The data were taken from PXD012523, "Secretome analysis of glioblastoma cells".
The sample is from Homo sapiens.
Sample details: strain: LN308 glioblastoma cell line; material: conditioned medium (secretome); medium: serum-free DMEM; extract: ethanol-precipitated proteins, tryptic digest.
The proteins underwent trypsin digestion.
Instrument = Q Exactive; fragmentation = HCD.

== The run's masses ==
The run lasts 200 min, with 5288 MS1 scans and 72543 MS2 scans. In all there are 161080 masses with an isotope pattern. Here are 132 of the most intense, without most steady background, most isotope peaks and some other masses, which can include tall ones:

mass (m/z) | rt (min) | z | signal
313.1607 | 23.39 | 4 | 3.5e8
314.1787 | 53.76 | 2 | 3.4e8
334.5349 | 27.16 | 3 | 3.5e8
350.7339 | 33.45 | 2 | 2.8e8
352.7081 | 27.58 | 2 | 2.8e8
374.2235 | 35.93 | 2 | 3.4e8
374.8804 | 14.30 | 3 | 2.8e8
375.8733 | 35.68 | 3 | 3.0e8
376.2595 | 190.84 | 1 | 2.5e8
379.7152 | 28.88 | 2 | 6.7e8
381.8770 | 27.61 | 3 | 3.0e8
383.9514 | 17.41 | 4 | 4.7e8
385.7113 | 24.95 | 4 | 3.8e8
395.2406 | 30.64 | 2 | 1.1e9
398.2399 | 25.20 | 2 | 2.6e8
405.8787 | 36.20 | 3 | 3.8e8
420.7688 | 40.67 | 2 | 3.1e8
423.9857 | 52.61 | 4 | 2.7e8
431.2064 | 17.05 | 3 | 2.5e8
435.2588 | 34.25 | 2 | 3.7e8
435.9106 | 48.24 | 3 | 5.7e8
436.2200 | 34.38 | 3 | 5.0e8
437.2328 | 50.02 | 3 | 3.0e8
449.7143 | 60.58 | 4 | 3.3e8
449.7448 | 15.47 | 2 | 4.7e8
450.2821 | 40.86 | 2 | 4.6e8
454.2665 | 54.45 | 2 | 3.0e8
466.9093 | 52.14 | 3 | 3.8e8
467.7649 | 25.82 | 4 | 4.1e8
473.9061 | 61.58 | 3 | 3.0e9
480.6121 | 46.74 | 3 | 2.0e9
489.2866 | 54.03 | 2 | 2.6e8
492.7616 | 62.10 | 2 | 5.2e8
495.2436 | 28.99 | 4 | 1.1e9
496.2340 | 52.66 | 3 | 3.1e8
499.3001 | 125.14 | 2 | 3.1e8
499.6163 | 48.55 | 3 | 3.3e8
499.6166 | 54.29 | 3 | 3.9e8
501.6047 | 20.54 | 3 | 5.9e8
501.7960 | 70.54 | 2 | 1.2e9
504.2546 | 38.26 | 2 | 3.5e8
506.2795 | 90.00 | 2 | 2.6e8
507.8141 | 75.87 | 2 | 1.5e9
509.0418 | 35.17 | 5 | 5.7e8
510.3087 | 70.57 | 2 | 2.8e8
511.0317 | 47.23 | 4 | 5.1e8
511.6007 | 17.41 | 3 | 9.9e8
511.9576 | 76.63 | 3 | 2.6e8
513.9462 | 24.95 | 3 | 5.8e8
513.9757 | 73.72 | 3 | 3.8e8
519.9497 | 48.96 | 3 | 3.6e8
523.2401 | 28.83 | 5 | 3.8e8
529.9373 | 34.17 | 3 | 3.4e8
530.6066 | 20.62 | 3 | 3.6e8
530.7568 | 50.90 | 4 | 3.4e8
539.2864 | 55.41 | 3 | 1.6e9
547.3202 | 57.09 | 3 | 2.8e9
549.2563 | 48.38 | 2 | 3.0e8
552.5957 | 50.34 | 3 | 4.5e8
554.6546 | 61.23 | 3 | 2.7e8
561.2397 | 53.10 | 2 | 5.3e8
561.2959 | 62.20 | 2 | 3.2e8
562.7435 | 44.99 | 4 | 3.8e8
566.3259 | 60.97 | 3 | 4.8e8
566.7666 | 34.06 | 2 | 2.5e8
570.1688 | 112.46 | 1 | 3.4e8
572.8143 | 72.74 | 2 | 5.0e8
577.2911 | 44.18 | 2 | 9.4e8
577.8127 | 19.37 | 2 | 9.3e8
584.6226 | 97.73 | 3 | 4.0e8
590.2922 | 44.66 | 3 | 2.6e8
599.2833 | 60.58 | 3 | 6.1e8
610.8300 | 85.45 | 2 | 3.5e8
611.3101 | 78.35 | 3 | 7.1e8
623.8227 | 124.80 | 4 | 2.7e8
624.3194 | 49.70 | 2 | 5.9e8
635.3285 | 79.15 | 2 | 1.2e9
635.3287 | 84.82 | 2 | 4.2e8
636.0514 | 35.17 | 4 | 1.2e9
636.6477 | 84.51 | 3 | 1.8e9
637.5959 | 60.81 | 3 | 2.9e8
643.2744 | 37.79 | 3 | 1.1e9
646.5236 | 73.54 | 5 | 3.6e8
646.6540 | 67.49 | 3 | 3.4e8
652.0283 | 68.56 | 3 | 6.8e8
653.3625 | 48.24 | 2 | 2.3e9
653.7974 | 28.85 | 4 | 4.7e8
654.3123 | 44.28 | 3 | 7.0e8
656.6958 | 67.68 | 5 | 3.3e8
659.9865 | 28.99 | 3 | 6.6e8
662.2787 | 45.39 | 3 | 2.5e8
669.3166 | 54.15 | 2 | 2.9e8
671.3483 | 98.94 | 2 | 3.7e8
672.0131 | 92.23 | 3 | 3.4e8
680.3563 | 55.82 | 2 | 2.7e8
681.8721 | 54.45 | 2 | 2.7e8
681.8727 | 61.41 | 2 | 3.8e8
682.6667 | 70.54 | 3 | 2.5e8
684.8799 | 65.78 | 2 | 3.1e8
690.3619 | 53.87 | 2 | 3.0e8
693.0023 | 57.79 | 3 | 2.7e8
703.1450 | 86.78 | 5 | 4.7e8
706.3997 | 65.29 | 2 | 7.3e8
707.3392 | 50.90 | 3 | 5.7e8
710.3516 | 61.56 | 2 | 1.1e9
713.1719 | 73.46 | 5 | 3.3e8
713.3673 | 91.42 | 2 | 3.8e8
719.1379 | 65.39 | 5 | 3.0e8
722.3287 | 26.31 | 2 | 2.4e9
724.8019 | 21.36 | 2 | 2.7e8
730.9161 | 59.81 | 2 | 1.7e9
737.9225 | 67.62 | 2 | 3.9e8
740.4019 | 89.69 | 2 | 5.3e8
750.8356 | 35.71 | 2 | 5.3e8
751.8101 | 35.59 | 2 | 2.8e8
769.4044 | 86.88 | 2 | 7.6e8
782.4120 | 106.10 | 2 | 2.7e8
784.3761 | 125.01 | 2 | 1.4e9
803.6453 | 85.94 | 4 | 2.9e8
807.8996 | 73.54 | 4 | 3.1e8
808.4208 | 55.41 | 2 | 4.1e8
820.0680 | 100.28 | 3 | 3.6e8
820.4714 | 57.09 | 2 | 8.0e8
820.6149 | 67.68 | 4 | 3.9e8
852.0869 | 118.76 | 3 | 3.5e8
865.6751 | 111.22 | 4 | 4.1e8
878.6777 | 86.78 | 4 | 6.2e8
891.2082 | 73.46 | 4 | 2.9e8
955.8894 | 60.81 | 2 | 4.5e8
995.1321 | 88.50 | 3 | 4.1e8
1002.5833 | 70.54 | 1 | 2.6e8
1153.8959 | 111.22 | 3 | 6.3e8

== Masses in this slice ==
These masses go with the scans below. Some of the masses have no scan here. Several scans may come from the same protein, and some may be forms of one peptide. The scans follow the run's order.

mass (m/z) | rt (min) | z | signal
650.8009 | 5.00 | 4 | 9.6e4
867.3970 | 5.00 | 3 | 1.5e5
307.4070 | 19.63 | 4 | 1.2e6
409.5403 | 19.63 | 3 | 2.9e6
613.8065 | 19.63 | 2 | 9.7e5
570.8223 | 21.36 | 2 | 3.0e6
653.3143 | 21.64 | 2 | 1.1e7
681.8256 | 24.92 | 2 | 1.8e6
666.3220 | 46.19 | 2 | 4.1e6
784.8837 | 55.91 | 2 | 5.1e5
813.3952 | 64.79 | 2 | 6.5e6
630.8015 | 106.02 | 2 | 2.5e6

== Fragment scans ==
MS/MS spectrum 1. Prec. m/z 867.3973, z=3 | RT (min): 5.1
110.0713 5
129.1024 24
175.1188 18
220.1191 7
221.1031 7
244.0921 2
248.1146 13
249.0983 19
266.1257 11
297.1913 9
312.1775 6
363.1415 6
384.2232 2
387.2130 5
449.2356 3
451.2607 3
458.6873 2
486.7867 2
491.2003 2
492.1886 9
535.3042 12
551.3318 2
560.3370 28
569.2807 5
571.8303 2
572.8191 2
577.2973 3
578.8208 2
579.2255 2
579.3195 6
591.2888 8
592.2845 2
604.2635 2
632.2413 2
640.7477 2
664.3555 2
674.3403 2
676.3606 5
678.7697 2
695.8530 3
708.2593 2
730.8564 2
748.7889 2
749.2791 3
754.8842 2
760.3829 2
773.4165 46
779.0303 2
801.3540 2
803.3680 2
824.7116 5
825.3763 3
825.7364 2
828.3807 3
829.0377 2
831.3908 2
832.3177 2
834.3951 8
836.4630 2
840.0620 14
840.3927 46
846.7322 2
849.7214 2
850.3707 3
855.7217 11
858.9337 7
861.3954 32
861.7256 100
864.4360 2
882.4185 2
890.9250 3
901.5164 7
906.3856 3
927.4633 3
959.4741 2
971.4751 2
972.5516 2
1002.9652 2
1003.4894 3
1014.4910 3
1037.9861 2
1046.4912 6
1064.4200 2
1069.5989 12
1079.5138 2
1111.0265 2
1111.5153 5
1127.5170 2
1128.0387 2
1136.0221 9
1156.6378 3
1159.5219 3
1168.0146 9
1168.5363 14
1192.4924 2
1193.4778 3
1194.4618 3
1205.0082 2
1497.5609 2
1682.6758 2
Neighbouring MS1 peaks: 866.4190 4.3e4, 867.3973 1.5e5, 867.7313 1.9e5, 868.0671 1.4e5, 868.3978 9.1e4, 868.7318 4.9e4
Ranking:
- QHNESSHNFESM(ox)SPAKPVQHHR, 0.99
Protein: Sclerostin domain-containing protein 1 (SOSTDC1, Q6X4U4)
Peak labels:
imm. H 110.0713
y1 175.1188
internal NE 244.0921
b2-H2O 248.1146
b2-NH3 249.0983
b2 266.1257
internal PAK 297.1913
y2 312.1775
b3-NH3 363.1415
internal SPAK 384.2232
y6^2 387.2130
y3 449.2356
y7^2 451.2607
b8-H2O^2 458.6873
y8^2 486.7867
b4-H2O 491.2003
b4-NH3 492.1886
y9^2 535.3042
y4 577.2973
y10^2 578.8208
b5-NH3 579.2255
b11-NH3^2 640.7477
y5 676.3606
y12^2 695.8530
y13^2 760.3829
y6 773.4165
y20^3 779.0303
y21^3 824.7116
y15-CH4SO^2 858.9337
p-H2O^3 861.3954
p-NH3^3 861.7256
y15-NH3^2 882.4185
y15^2 890.9250
y7 901.5164
y16-CH4SO^2 927.4633
y16^2 959.4741
y8 972.5516
y17^2 1002.9652
y18-CH4SO^2 1014.4910
y18-NH3^2 1037.9861
y18^2 1046.4912
b9-NH3 1064.4200
y9 1069.5989
y19^2 1111.0265
b20-H2O^2 1136.0221
y10 1156.6378
y20-NH3^2 1159.5219
y20^2 1168.0146
b10-H2O 1192.4924
b10-NH3 1193.4778
b21-NH3^2 1205.0082
b15-NH3 1682.6758

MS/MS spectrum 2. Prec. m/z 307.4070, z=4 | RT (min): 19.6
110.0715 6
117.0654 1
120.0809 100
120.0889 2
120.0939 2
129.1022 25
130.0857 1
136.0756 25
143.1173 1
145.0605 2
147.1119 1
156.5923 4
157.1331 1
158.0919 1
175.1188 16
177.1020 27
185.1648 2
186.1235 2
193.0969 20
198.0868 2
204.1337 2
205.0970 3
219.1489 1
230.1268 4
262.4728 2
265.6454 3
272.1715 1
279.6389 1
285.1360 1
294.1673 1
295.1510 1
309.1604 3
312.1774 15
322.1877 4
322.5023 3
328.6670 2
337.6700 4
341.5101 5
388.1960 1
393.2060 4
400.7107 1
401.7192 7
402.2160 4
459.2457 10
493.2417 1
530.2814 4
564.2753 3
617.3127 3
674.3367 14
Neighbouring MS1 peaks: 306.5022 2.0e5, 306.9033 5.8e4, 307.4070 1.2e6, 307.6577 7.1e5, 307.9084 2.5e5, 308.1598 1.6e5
Ranking:
- GFGFKGSSFHR, 0.98
Protein: Peptidyl-prolyl cis-trans isomerase E (PPIE, Q9UNP9)
Peak labels:
imm. H 110.0715
internal GS-CO 117.0654
imm. F 120.0809
internal GS 145.0605
y2^2 156.5923
y1-NH3 158.0919
y1 175.1188
a2 177.1020
internal KG 186.1235
b2 205.0970
y3^2 230.1268
internal FH 285.1360
y2-H2O 294.1673
y2-NH3 295.1510
y2 312.1774
y8^3 322.5023
y9^3 341.5101
y7-H2O^2 400.7107
y3 459.2457

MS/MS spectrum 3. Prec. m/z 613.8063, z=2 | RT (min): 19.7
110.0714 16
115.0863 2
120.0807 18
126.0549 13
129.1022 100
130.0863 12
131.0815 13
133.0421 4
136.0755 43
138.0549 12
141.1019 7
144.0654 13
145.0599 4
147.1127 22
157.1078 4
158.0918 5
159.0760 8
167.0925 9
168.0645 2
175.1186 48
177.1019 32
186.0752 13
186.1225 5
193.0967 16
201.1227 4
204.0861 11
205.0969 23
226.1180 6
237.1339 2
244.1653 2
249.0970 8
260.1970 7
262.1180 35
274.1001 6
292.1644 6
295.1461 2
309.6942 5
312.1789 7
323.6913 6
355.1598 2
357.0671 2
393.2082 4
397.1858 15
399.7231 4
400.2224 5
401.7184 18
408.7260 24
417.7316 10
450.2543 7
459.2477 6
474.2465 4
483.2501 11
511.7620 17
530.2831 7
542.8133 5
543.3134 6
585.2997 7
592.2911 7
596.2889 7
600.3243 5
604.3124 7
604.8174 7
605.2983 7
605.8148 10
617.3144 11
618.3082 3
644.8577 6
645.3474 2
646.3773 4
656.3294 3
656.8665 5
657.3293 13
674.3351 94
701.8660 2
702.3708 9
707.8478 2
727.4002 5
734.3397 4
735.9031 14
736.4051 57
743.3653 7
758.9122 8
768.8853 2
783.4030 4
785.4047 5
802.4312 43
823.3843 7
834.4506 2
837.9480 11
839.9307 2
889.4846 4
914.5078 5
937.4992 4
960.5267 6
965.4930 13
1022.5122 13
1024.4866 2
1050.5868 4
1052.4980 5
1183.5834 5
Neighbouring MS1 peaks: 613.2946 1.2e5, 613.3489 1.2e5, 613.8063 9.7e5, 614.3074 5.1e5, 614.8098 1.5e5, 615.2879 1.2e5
The same neutral mass as scan 2, at another charge and at about the same time. Recurring here: scan 2's b2, y1, y2 and y3.
Ranking:
- GFGFKGSSFHR, 0.98
Protein: Peptidyl-prolyl cis-trans isomerase E (PPIE, Q9UNP9)
Peak labels:
imm. H 110.0714
imm. F 120.0807
y1-H2O 157.1078
y1-NH3 158.0918
y1 175.1186
a2 177.1019
b2 205.0969
b3 262.1180
y2 312.1789
y3 459.2477
y8-H2O^2 474.2465
y8^2 483.2501
y9^2 511.7620
y10^2 585.2997
p-NH3^2 605.2983
y8 965.4930
y9 1022.5122
b10 1052.4980

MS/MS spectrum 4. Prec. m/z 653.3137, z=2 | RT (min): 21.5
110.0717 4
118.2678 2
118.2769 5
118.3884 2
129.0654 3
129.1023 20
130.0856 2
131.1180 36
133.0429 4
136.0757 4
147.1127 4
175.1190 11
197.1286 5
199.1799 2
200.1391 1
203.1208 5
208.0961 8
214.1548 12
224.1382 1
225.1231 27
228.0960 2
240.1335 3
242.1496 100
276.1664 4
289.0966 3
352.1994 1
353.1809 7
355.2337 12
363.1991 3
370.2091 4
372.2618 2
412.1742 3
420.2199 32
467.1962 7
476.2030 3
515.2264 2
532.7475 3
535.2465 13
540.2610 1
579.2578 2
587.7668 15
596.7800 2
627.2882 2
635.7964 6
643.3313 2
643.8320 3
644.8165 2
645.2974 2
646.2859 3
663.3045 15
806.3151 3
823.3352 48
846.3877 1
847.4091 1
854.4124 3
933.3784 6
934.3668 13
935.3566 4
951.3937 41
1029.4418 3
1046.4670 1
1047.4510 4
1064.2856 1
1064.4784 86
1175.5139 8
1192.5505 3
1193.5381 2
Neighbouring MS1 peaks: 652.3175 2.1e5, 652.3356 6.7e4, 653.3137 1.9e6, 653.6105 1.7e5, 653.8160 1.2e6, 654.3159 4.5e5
Ranking:
- IQLQC(cam)QDGSTR, 0.99
Protein: Sclerostin domain-containing protein 1 (SOSTDC1, Q6X4U4)
Peak labels:
imm. C(cam) 133.0429
y1 175.1190
a2 214.1548
b2-H2O 224.1382
b2-NH3 225.1231
b2 242.1496
y2 276.1664
internal QC(cam) 289.0966
b3 355.2337
y3 363.1991
internal QLQ 370.2091
y7^2 412.1742
y4 420.2199
y8-H2O^2 467.1962
y8^2 476.2030
y9^2 532.7475
y5 535.2465
y10-H2O^2 587.7668
y6-H2O 645.2974
y6 663.3045
y7-NH3 806.3151
y7 823.3352
y8-H2O 933.3784
y8-NH3 934.3668
y8 951.3937
y9-H2O 1046.4670
y9-NH3 1047.4510
y9 1064.4784
y10-NH3 1175.5139

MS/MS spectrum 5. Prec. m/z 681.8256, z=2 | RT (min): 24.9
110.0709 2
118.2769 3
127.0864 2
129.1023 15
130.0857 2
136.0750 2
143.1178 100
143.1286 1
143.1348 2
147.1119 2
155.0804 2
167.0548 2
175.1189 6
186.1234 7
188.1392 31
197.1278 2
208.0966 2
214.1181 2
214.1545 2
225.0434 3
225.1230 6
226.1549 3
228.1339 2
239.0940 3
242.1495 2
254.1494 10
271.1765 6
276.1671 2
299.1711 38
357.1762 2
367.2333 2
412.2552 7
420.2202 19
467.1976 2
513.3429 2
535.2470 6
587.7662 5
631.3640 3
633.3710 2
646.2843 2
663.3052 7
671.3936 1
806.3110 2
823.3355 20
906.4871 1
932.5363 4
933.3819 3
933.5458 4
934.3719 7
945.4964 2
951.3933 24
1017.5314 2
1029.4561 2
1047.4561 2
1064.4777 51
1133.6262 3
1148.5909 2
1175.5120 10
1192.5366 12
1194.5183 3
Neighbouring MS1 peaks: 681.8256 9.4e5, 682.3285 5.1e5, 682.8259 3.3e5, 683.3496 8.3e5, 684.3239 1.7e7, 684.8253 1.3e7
Relative to scan 4, the neutral mass is about 57.02 Da heavier. The peaks in common include scan 4's y1, y2, y4, y5, y6, y7, y8 and y9. Moved by the same mass: scan 4's b2 to 299.1711, b3 to 412.2552.
Ranking:
- (cam)-IQLQC(cam)QDGSTR, 0.85
- something else, 0.15
Protein: Sclerostin domain-containing protein 1 (SOSTDC1, Q6X4U4)
Peak labels:
a1 143.1178
y1 175.1189
internal QL-CO 214.1545
internal QL 242.1495
a2 271.1765
y2 276.1671
b2 299.1711
b3 412.2552
y4 420.2202
y8-H2O^2 467.1976
y5 535.2470
y10-H2O^2 587.7662
y6-NH3 646.2843
y6 663.3052
y7-NH3 806.3110
y7 823.3355
y8-H2O 933.3819
y8-NH3 934.3719
y8 951.3933
y9-NH3 1047.4561
y9 1064.4777
y10-NH3 1175.5120
y10 1192.5366

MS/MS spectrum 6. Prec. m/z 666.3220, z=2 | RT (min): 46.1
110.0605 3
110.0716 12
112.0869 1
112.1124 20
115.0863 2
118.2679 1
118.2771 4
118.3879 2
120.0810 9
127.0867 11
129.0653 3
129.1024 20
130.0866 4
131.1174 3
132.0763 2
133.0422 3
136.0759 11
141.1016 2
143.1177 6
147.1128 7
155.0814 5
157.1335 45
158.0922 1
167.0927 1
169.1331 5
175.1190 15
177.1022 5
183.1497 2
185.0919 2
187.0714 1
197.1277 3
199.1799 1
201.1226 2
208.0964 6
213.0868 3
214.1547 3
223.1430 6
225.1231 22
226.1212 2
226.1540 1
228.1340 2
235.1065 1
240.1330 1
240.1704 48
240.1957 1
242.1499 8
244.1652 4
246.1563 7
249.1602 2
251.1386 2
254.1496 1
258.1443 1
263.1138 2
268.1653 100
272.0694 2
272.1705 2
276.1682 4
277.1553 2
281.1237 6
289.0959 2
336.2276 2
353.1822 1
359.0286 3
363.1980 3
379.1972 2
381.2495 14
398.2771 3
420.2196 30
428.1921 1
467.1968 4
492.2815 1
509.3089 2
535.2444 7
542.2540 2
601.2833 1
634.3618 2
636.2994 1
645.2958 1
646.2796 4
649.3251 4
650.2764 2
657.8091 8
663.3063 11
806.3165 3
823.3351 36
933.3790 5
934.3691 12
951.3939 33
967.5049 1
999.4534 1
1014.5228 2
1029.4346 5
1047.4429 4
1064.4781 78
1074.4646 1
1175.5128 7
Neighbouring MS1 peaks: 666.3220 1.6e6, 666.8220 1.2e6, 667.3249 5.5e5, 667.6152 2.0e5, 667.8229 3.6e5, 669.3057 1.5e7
Relative to scan 4, this peptide measures about 26.02 Da heavier. Recurring here: that scan's y2, y3, y4, y5, y6, y7, y8 and y9. Shifted by that mass: that scan's b2 to 268.1653, b3 to 381.2495.
Ranking:
- (+26)-IQLQC(cam)QDGSTR, 0.85
- something else, 0.15
Protein: Sclerostin domain-containing protein 1 (SOSTDC1, Q6X4U4)
Peak labels:
imm. R-NH3 112.0869
a1 112.1124
imm. C(cam) 133.0422
y1-NH3 158.0922
y1 175.1190
internal QL-CO 214.1547
a2 240.1704
internal QL 242.1499
b2-NH3 251.1386
b2 268.1653
y2 276.1682
internal QC(cam) 289.0959
y3 363.1980
b3 381.2495
y4 420.2196
y8-H2O^2 467.1968
b4-NH3 492.2815
b4 509.3089
y5 535.2444
y6-H2O 645.2958
y6-NH3 646.2796
p-NH3^2 657.8091
y6 663.3063
y7-NH3 806.3165
y7 823.3351
y8-H2O 933.3790
y8-NH3 934.3691
y8 951.3939
y9-NH3 1047.4429
y9 1064.4781
y10-NH3 1175.5128

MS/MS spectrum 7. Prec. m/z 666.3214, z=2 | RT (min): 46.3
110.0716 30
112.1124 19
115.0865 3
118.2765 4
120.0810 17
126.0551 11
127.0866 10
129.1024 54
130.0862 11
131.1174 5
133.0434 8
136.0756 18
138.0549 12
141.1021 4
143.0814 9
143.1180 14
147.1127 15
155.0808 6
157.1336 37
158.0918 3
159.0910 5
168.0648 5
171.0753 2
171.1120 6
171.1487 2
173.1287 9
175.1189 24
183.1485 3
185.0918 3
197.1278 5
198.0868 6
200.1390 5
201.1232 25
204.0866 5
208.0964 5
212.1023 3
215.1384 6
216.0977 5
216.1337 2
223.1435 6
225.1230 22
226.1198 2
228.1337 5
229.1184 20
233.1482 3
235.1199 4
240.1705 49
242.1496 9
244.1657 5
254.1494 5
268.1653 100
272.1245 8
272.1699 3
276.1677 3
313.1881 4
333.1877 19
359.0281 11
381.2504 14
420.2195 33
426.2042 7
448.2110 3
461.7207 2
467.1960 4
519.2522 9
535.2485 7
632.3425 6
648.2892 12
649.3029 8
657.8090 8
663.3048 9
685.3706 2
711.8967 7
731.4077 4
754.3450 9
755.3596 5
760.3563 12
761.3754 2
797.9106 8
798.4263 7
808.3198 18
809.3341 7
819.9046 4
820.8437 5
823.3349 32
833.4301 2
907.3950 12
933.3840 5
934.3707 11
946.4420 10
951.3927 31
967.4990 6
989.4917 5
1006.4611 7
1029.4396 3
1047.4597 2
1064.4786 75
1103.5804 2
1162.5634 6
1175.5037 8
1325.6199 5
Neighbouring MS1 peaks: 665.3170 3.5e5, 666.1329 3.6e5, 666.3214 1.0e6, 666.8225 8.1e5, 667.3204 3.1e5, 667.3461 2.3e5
Same precursor as scan 6 and at about the same time. Recurring here: scan 6's y1, y2, y4, y5, y6, y7, y8 and y9.
Ranking:
- (+26)-IQLQC(cam)QDGSTR, 0.85
- something else, 0.15
Protein: Sclerostin domain-containing protein 1 (SOSTDC1, Q6X4U4)
Peak labels:
a1 112.1124
imm. C(cam) 133.0434
y1-NH3 158.0918
y1 175.1189
a2 240.1705
b2 268.1653
y2 276.1677
b3 381.2504
y4 420.2195
y8-H2O^2 467.1960
y5 535.2485
p-NH3^2 657.8090
y6 663.3048
y7 823.3349
y8-H2O 933.3840
y8-NH3 934.3707
y8 951.3927
y9-NH3 1047.4597
y9 1064.4786
y10-NH3 1175.5037

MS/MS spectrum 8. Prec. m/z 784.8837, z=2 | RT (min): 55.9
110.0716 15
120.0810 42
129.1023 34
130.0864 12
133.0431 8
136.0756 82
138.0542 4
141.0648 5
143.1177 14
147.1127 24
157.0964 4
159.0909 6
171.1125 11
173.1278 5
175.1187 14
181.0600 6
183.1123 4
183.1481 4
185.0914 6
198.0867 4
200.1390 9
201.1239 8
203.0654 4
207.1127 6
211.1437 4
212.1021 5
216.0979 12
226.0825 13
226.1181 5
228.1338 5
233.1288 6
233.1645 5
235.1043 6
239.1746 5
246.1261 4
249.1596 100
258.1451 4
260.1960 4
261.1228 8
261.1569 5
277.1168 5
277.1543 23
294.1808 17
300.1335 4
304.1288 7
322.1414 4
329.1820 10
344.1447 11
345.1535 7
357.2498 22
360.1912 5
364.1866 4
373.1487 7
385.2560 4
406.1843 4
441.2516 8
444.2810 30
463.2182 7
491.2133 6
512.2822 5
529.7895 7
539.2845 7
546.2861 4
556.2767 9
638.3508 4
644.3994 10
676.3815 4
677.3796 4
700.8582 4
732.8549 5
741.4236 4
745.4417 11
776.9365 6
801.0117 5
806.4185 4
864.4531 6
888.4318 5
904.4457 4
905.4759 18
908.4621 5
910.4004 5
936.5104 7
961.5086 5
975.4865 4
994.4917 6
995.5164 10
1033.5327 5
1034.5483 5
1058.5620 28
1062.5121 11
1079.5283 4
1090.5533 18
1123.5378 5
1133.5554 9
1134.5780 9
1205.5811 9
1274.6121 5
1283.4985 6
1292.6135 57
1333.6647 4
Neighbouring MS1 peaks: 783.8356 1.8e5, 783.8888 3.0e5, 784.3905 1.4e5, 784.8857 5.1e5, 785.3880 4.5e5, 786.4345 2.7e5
Ranking:
- YISDGQC(cam)TSISPLK, 0.99
Protein: Sclerostin domain-containing protein 1 (SOSTDC1, Q6X4U4)
Peak labels:
y1-H2O 129.1023
y1-NH3 130.0864
imm. C(cam) 133.0431
imm. Y 136.0756
y1 147.1127
internal SP-CO 157.0964
internal IS-CO 173.1278
internal IS-H2O 183.1123
internal PL-CO 183.1481
internal SP 185.0914
internal IS 201.1239
internal SD 203.0654
internal PL 211.1437
a2 249.1596
y2 260.1960
b2 277.1543
y3 357.2498
b3 364.1866
y4 444.2810
y6 644.3994
y7 745.4417
y8 905.4759
y9 1033.5327
y10 1090.5533
y11 1205.5811
y12-H2O 1274.6121
y12 1292.6135

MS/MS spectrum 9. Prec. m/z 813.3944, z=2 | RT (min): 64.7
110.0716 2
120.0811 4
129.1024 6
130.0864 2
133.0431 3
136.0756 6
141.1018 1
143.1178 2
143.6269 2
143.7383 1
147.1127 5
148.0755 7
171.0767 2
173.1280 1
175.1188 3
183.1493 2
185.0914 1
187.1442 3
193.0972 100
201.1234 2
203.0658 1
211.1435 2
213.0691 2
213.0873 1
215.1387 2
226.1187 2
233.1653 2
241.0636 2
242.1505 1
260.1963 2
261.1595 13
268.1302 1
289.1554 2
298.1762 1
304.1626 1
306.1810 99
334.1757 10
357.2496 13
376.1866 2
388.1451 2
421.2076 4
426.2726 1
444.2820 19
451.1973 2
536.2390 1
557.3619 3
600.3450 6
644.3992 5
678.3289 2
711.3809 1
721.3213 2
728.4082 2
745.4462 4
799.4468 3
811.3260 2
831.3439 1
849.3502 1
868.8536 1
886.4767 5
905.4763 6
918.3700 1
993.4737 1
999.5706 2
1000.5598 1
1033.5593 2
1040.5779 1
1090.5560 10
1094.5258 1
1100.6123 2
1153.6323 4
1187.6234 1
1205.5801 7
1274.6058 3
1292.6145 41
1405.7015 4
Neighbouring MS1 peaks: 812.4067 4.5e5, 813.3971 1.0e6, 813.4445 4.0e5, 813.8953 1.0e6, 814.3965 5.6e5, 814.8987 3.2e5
Against scan 8, this peptide measures about 57.02 Da heavier. The peaks in common include scan 8's y3, y4, y6, y7, y8, y10, y11 and y12. Moved by the same mass: that scan's b2 to 334.1757, b3 to 421.2076.
Ranking:
- (cam)-YISDGQC(cam)TSISPLK, 0.80
- something else, 0.20
Protein: Sclerostin domain-containing protein 1 (SOSTDC1, Q6X4U4), if the peptide is right
Peak labels:
y1-H2O 129.1024
y1-NH3 130.0864
imm. C(cam) 133.0431
imm. Y 136.0756
y1 147.1127
internal IS-CO 173.1280
internal PL-CO 183.1493
internal SP 185.0914
a1 193.0972
internal IS 201.1234
internal SD 203.0658
internal PL 211.1435
y2 260.1963
internal ISP 298.1762
a2 306.1810
b2 334.1757
y3 357.2496
internal SDGQ 388.1451
b3 421.2076
y4-H2O 426.2726
y4 444.2820
b4 536.2390
y5 557.3619
y6 644.3992
b6 721.3213
y7 745.4462
y8 905.4763
y10 1090.5560
y11 1205.5801
y12-H2O 1274.6058
y12 1292.6145
y13 1405.7015

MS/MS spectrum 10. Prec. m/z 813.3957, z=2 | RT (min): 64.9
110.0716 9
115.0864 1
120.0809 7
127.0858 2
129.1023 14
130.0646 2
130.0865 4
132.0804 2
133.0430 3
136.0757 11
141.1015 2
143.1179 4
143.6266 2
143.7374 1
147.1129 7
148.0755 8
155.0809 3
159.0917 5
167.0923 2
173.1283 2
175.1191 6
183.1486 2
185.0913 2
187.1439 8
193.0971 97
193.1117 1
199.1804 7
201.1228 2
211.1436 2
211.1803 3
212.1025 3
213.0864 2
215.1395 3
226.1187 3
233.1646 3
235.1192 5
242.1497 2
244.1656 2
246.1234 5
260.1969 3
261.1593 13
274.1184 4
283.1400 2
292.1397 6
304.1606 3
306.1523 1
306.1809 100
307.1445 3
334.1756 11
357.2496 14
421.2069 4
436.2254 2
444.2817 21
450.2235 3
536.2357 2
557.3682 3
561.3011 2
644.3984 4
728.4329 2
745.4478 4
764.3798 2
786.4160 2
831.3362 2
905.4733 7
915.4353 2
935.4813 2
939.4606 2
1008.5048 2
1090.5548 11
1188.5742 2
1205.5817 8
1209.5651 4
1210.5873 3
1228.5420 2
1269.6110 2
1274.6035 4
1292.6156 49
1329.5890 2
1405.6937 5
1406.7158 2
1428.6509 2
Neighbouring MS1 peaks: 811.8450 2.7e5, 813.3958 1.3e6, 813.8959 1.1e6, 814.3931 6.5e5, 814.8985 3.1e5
Against scan 8, this peptide measures about 57.02 Da heavier. The peaks in common include scan 8's y3, y4, y6, y7, y8, y10, y11 and y12. Moved by the same mass: that scan's b2 to 334.1756, b3 to 421.2069.
Ranking:
- (cam)-YISDGQC(cam)TSISPLK, 0.85
- something else, 0.15
Protein: Sclerostin domain-containing protein 1 (SOSTDC1, Q6X4U4)
Peak labels:
y1-H2O 129.1023
y1-NH3 130.0865
imm. C(cam) 133.0430
imm. Y 136.0757
y1 147.1129
internal IS-CO 173.1283
internal PL-CO 183.1486
internal SP 185.0913
a1 193.0971
internal IS 201.1228
internal PL 211.1436
y2 260.1969
a2 306.1809
b2 334.1756
y3 357.2496
b3 421.2069
y4 444.2817
b4 536.2357
y5 557.3682
y6 644.3984
y7 745.4478
y8 905.4733
y10 1090.5548
y11 1205.5817
y12-H2O 1274.6035
y12 1292.6156
y13 1405.6937

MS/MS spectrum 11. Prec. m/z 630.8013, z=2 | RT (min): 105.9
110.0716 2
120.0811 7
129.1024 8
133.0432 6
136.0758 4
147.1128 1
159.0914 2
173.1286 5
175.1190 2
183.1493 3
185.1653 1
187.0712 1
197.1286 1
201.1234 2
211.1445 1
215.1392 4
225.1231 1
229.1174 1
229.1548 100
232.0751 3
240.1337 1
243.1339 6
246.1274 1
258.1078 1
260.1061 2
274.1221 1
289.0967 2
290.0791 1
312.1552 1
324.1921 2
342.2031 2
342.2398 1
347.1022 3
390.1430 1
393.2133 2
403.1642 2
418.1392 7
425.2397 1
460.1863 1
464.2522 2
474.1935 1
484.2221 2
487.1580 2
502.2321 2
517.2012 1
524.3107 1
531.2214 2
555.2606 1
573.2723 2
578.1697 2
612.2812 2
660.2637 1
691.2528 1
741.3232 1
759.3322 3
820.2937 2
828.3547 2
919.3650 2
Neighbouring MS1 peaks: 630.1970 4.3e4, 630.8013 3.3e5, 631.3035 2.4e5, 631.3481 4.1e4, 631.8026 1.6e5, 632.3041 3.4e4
Ranking:
- ELVC(cam)AGEC(cam)LPL, 0.99
Protein: Sclerostin domain-containing protein 1 (SOSTDC1, Q6X4U4)
Peak labels:
imm. C(cam) 133.0432
internal GE 187.0712
y2-H2O 211.1445
a2 215.1392
b2-H2O 225.1231
y2 229.1548
internal C(cam)A 232.0751
b2 243.1339
internal C(cam)L-CO 246.1274
internal AGE 258.1078
internal VC(cam) 260.1061
internal C(cam)L 274.1221
internal C(cam)AG 289.0967
internal EC(cam) 290.0791
b3-H2O 324.1921
b3 342.2031
y3 342.2398
internal GEC(cam) 347.1022
internal EC(cam)L 403.1642
internal C(cam)AGE 418.1392
internal GEC(cam)L 460.1863
b4-H2O 484.2221
b4 502.2321
b5-H2O 555.2606
b5 573.2723
b6-H2O 612.2812
b7-H2O 741.3232
b7 759.3322
b8 919.3650

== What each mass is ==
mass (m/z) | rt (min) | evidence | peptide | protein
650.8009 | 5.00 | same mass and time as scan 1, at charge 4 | QHNESSHNFESM(ox)SPAKPVQHHR | SOSTDC1
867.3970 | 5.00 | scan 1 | QHNESSHNFESM(ox)SPAKPVQHHR | SOSTDC1
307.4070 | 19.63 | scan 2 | GFGFKGSSFHR | PPIE
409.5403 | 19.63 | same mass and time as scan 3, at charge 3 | GFGFKGSSFHR | PPIE
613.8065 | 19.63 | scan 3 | GFGFKGSSFHR | PPIE
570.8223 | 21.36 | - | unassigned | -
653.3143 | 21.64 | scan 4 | IQLQC(cam)QDGSTR | SOSTDC1
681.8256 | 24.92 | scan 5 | (cam)-IQLQC(cam)QDGSTR | SOSTDC1
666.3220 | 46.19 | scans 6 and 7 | (+26)-IQLQC(cam)QDGSTR | SOSTDC1
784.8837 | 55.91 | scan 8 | YISDGQC(cam)TSISPLK | SOSTDC1
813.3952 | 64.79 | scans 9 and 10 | (cam)-YISDGQC(cam)TSISPLK | SOSTDC1
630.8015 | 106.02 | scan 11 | ELVC(cam)AGEC(cam)LPL | SOSTDC1

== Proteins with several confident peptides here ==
- Scans 1, 4, 5, 6, 7, 8, 10 and 11: 4 peptides of Sclerostin domain-containing protein 1 (SOSTDC1, Q6X4U4). These scans cover residues 83-107, 143-153 and 171-192 of its 206 residues. Scan 9 may belong here too.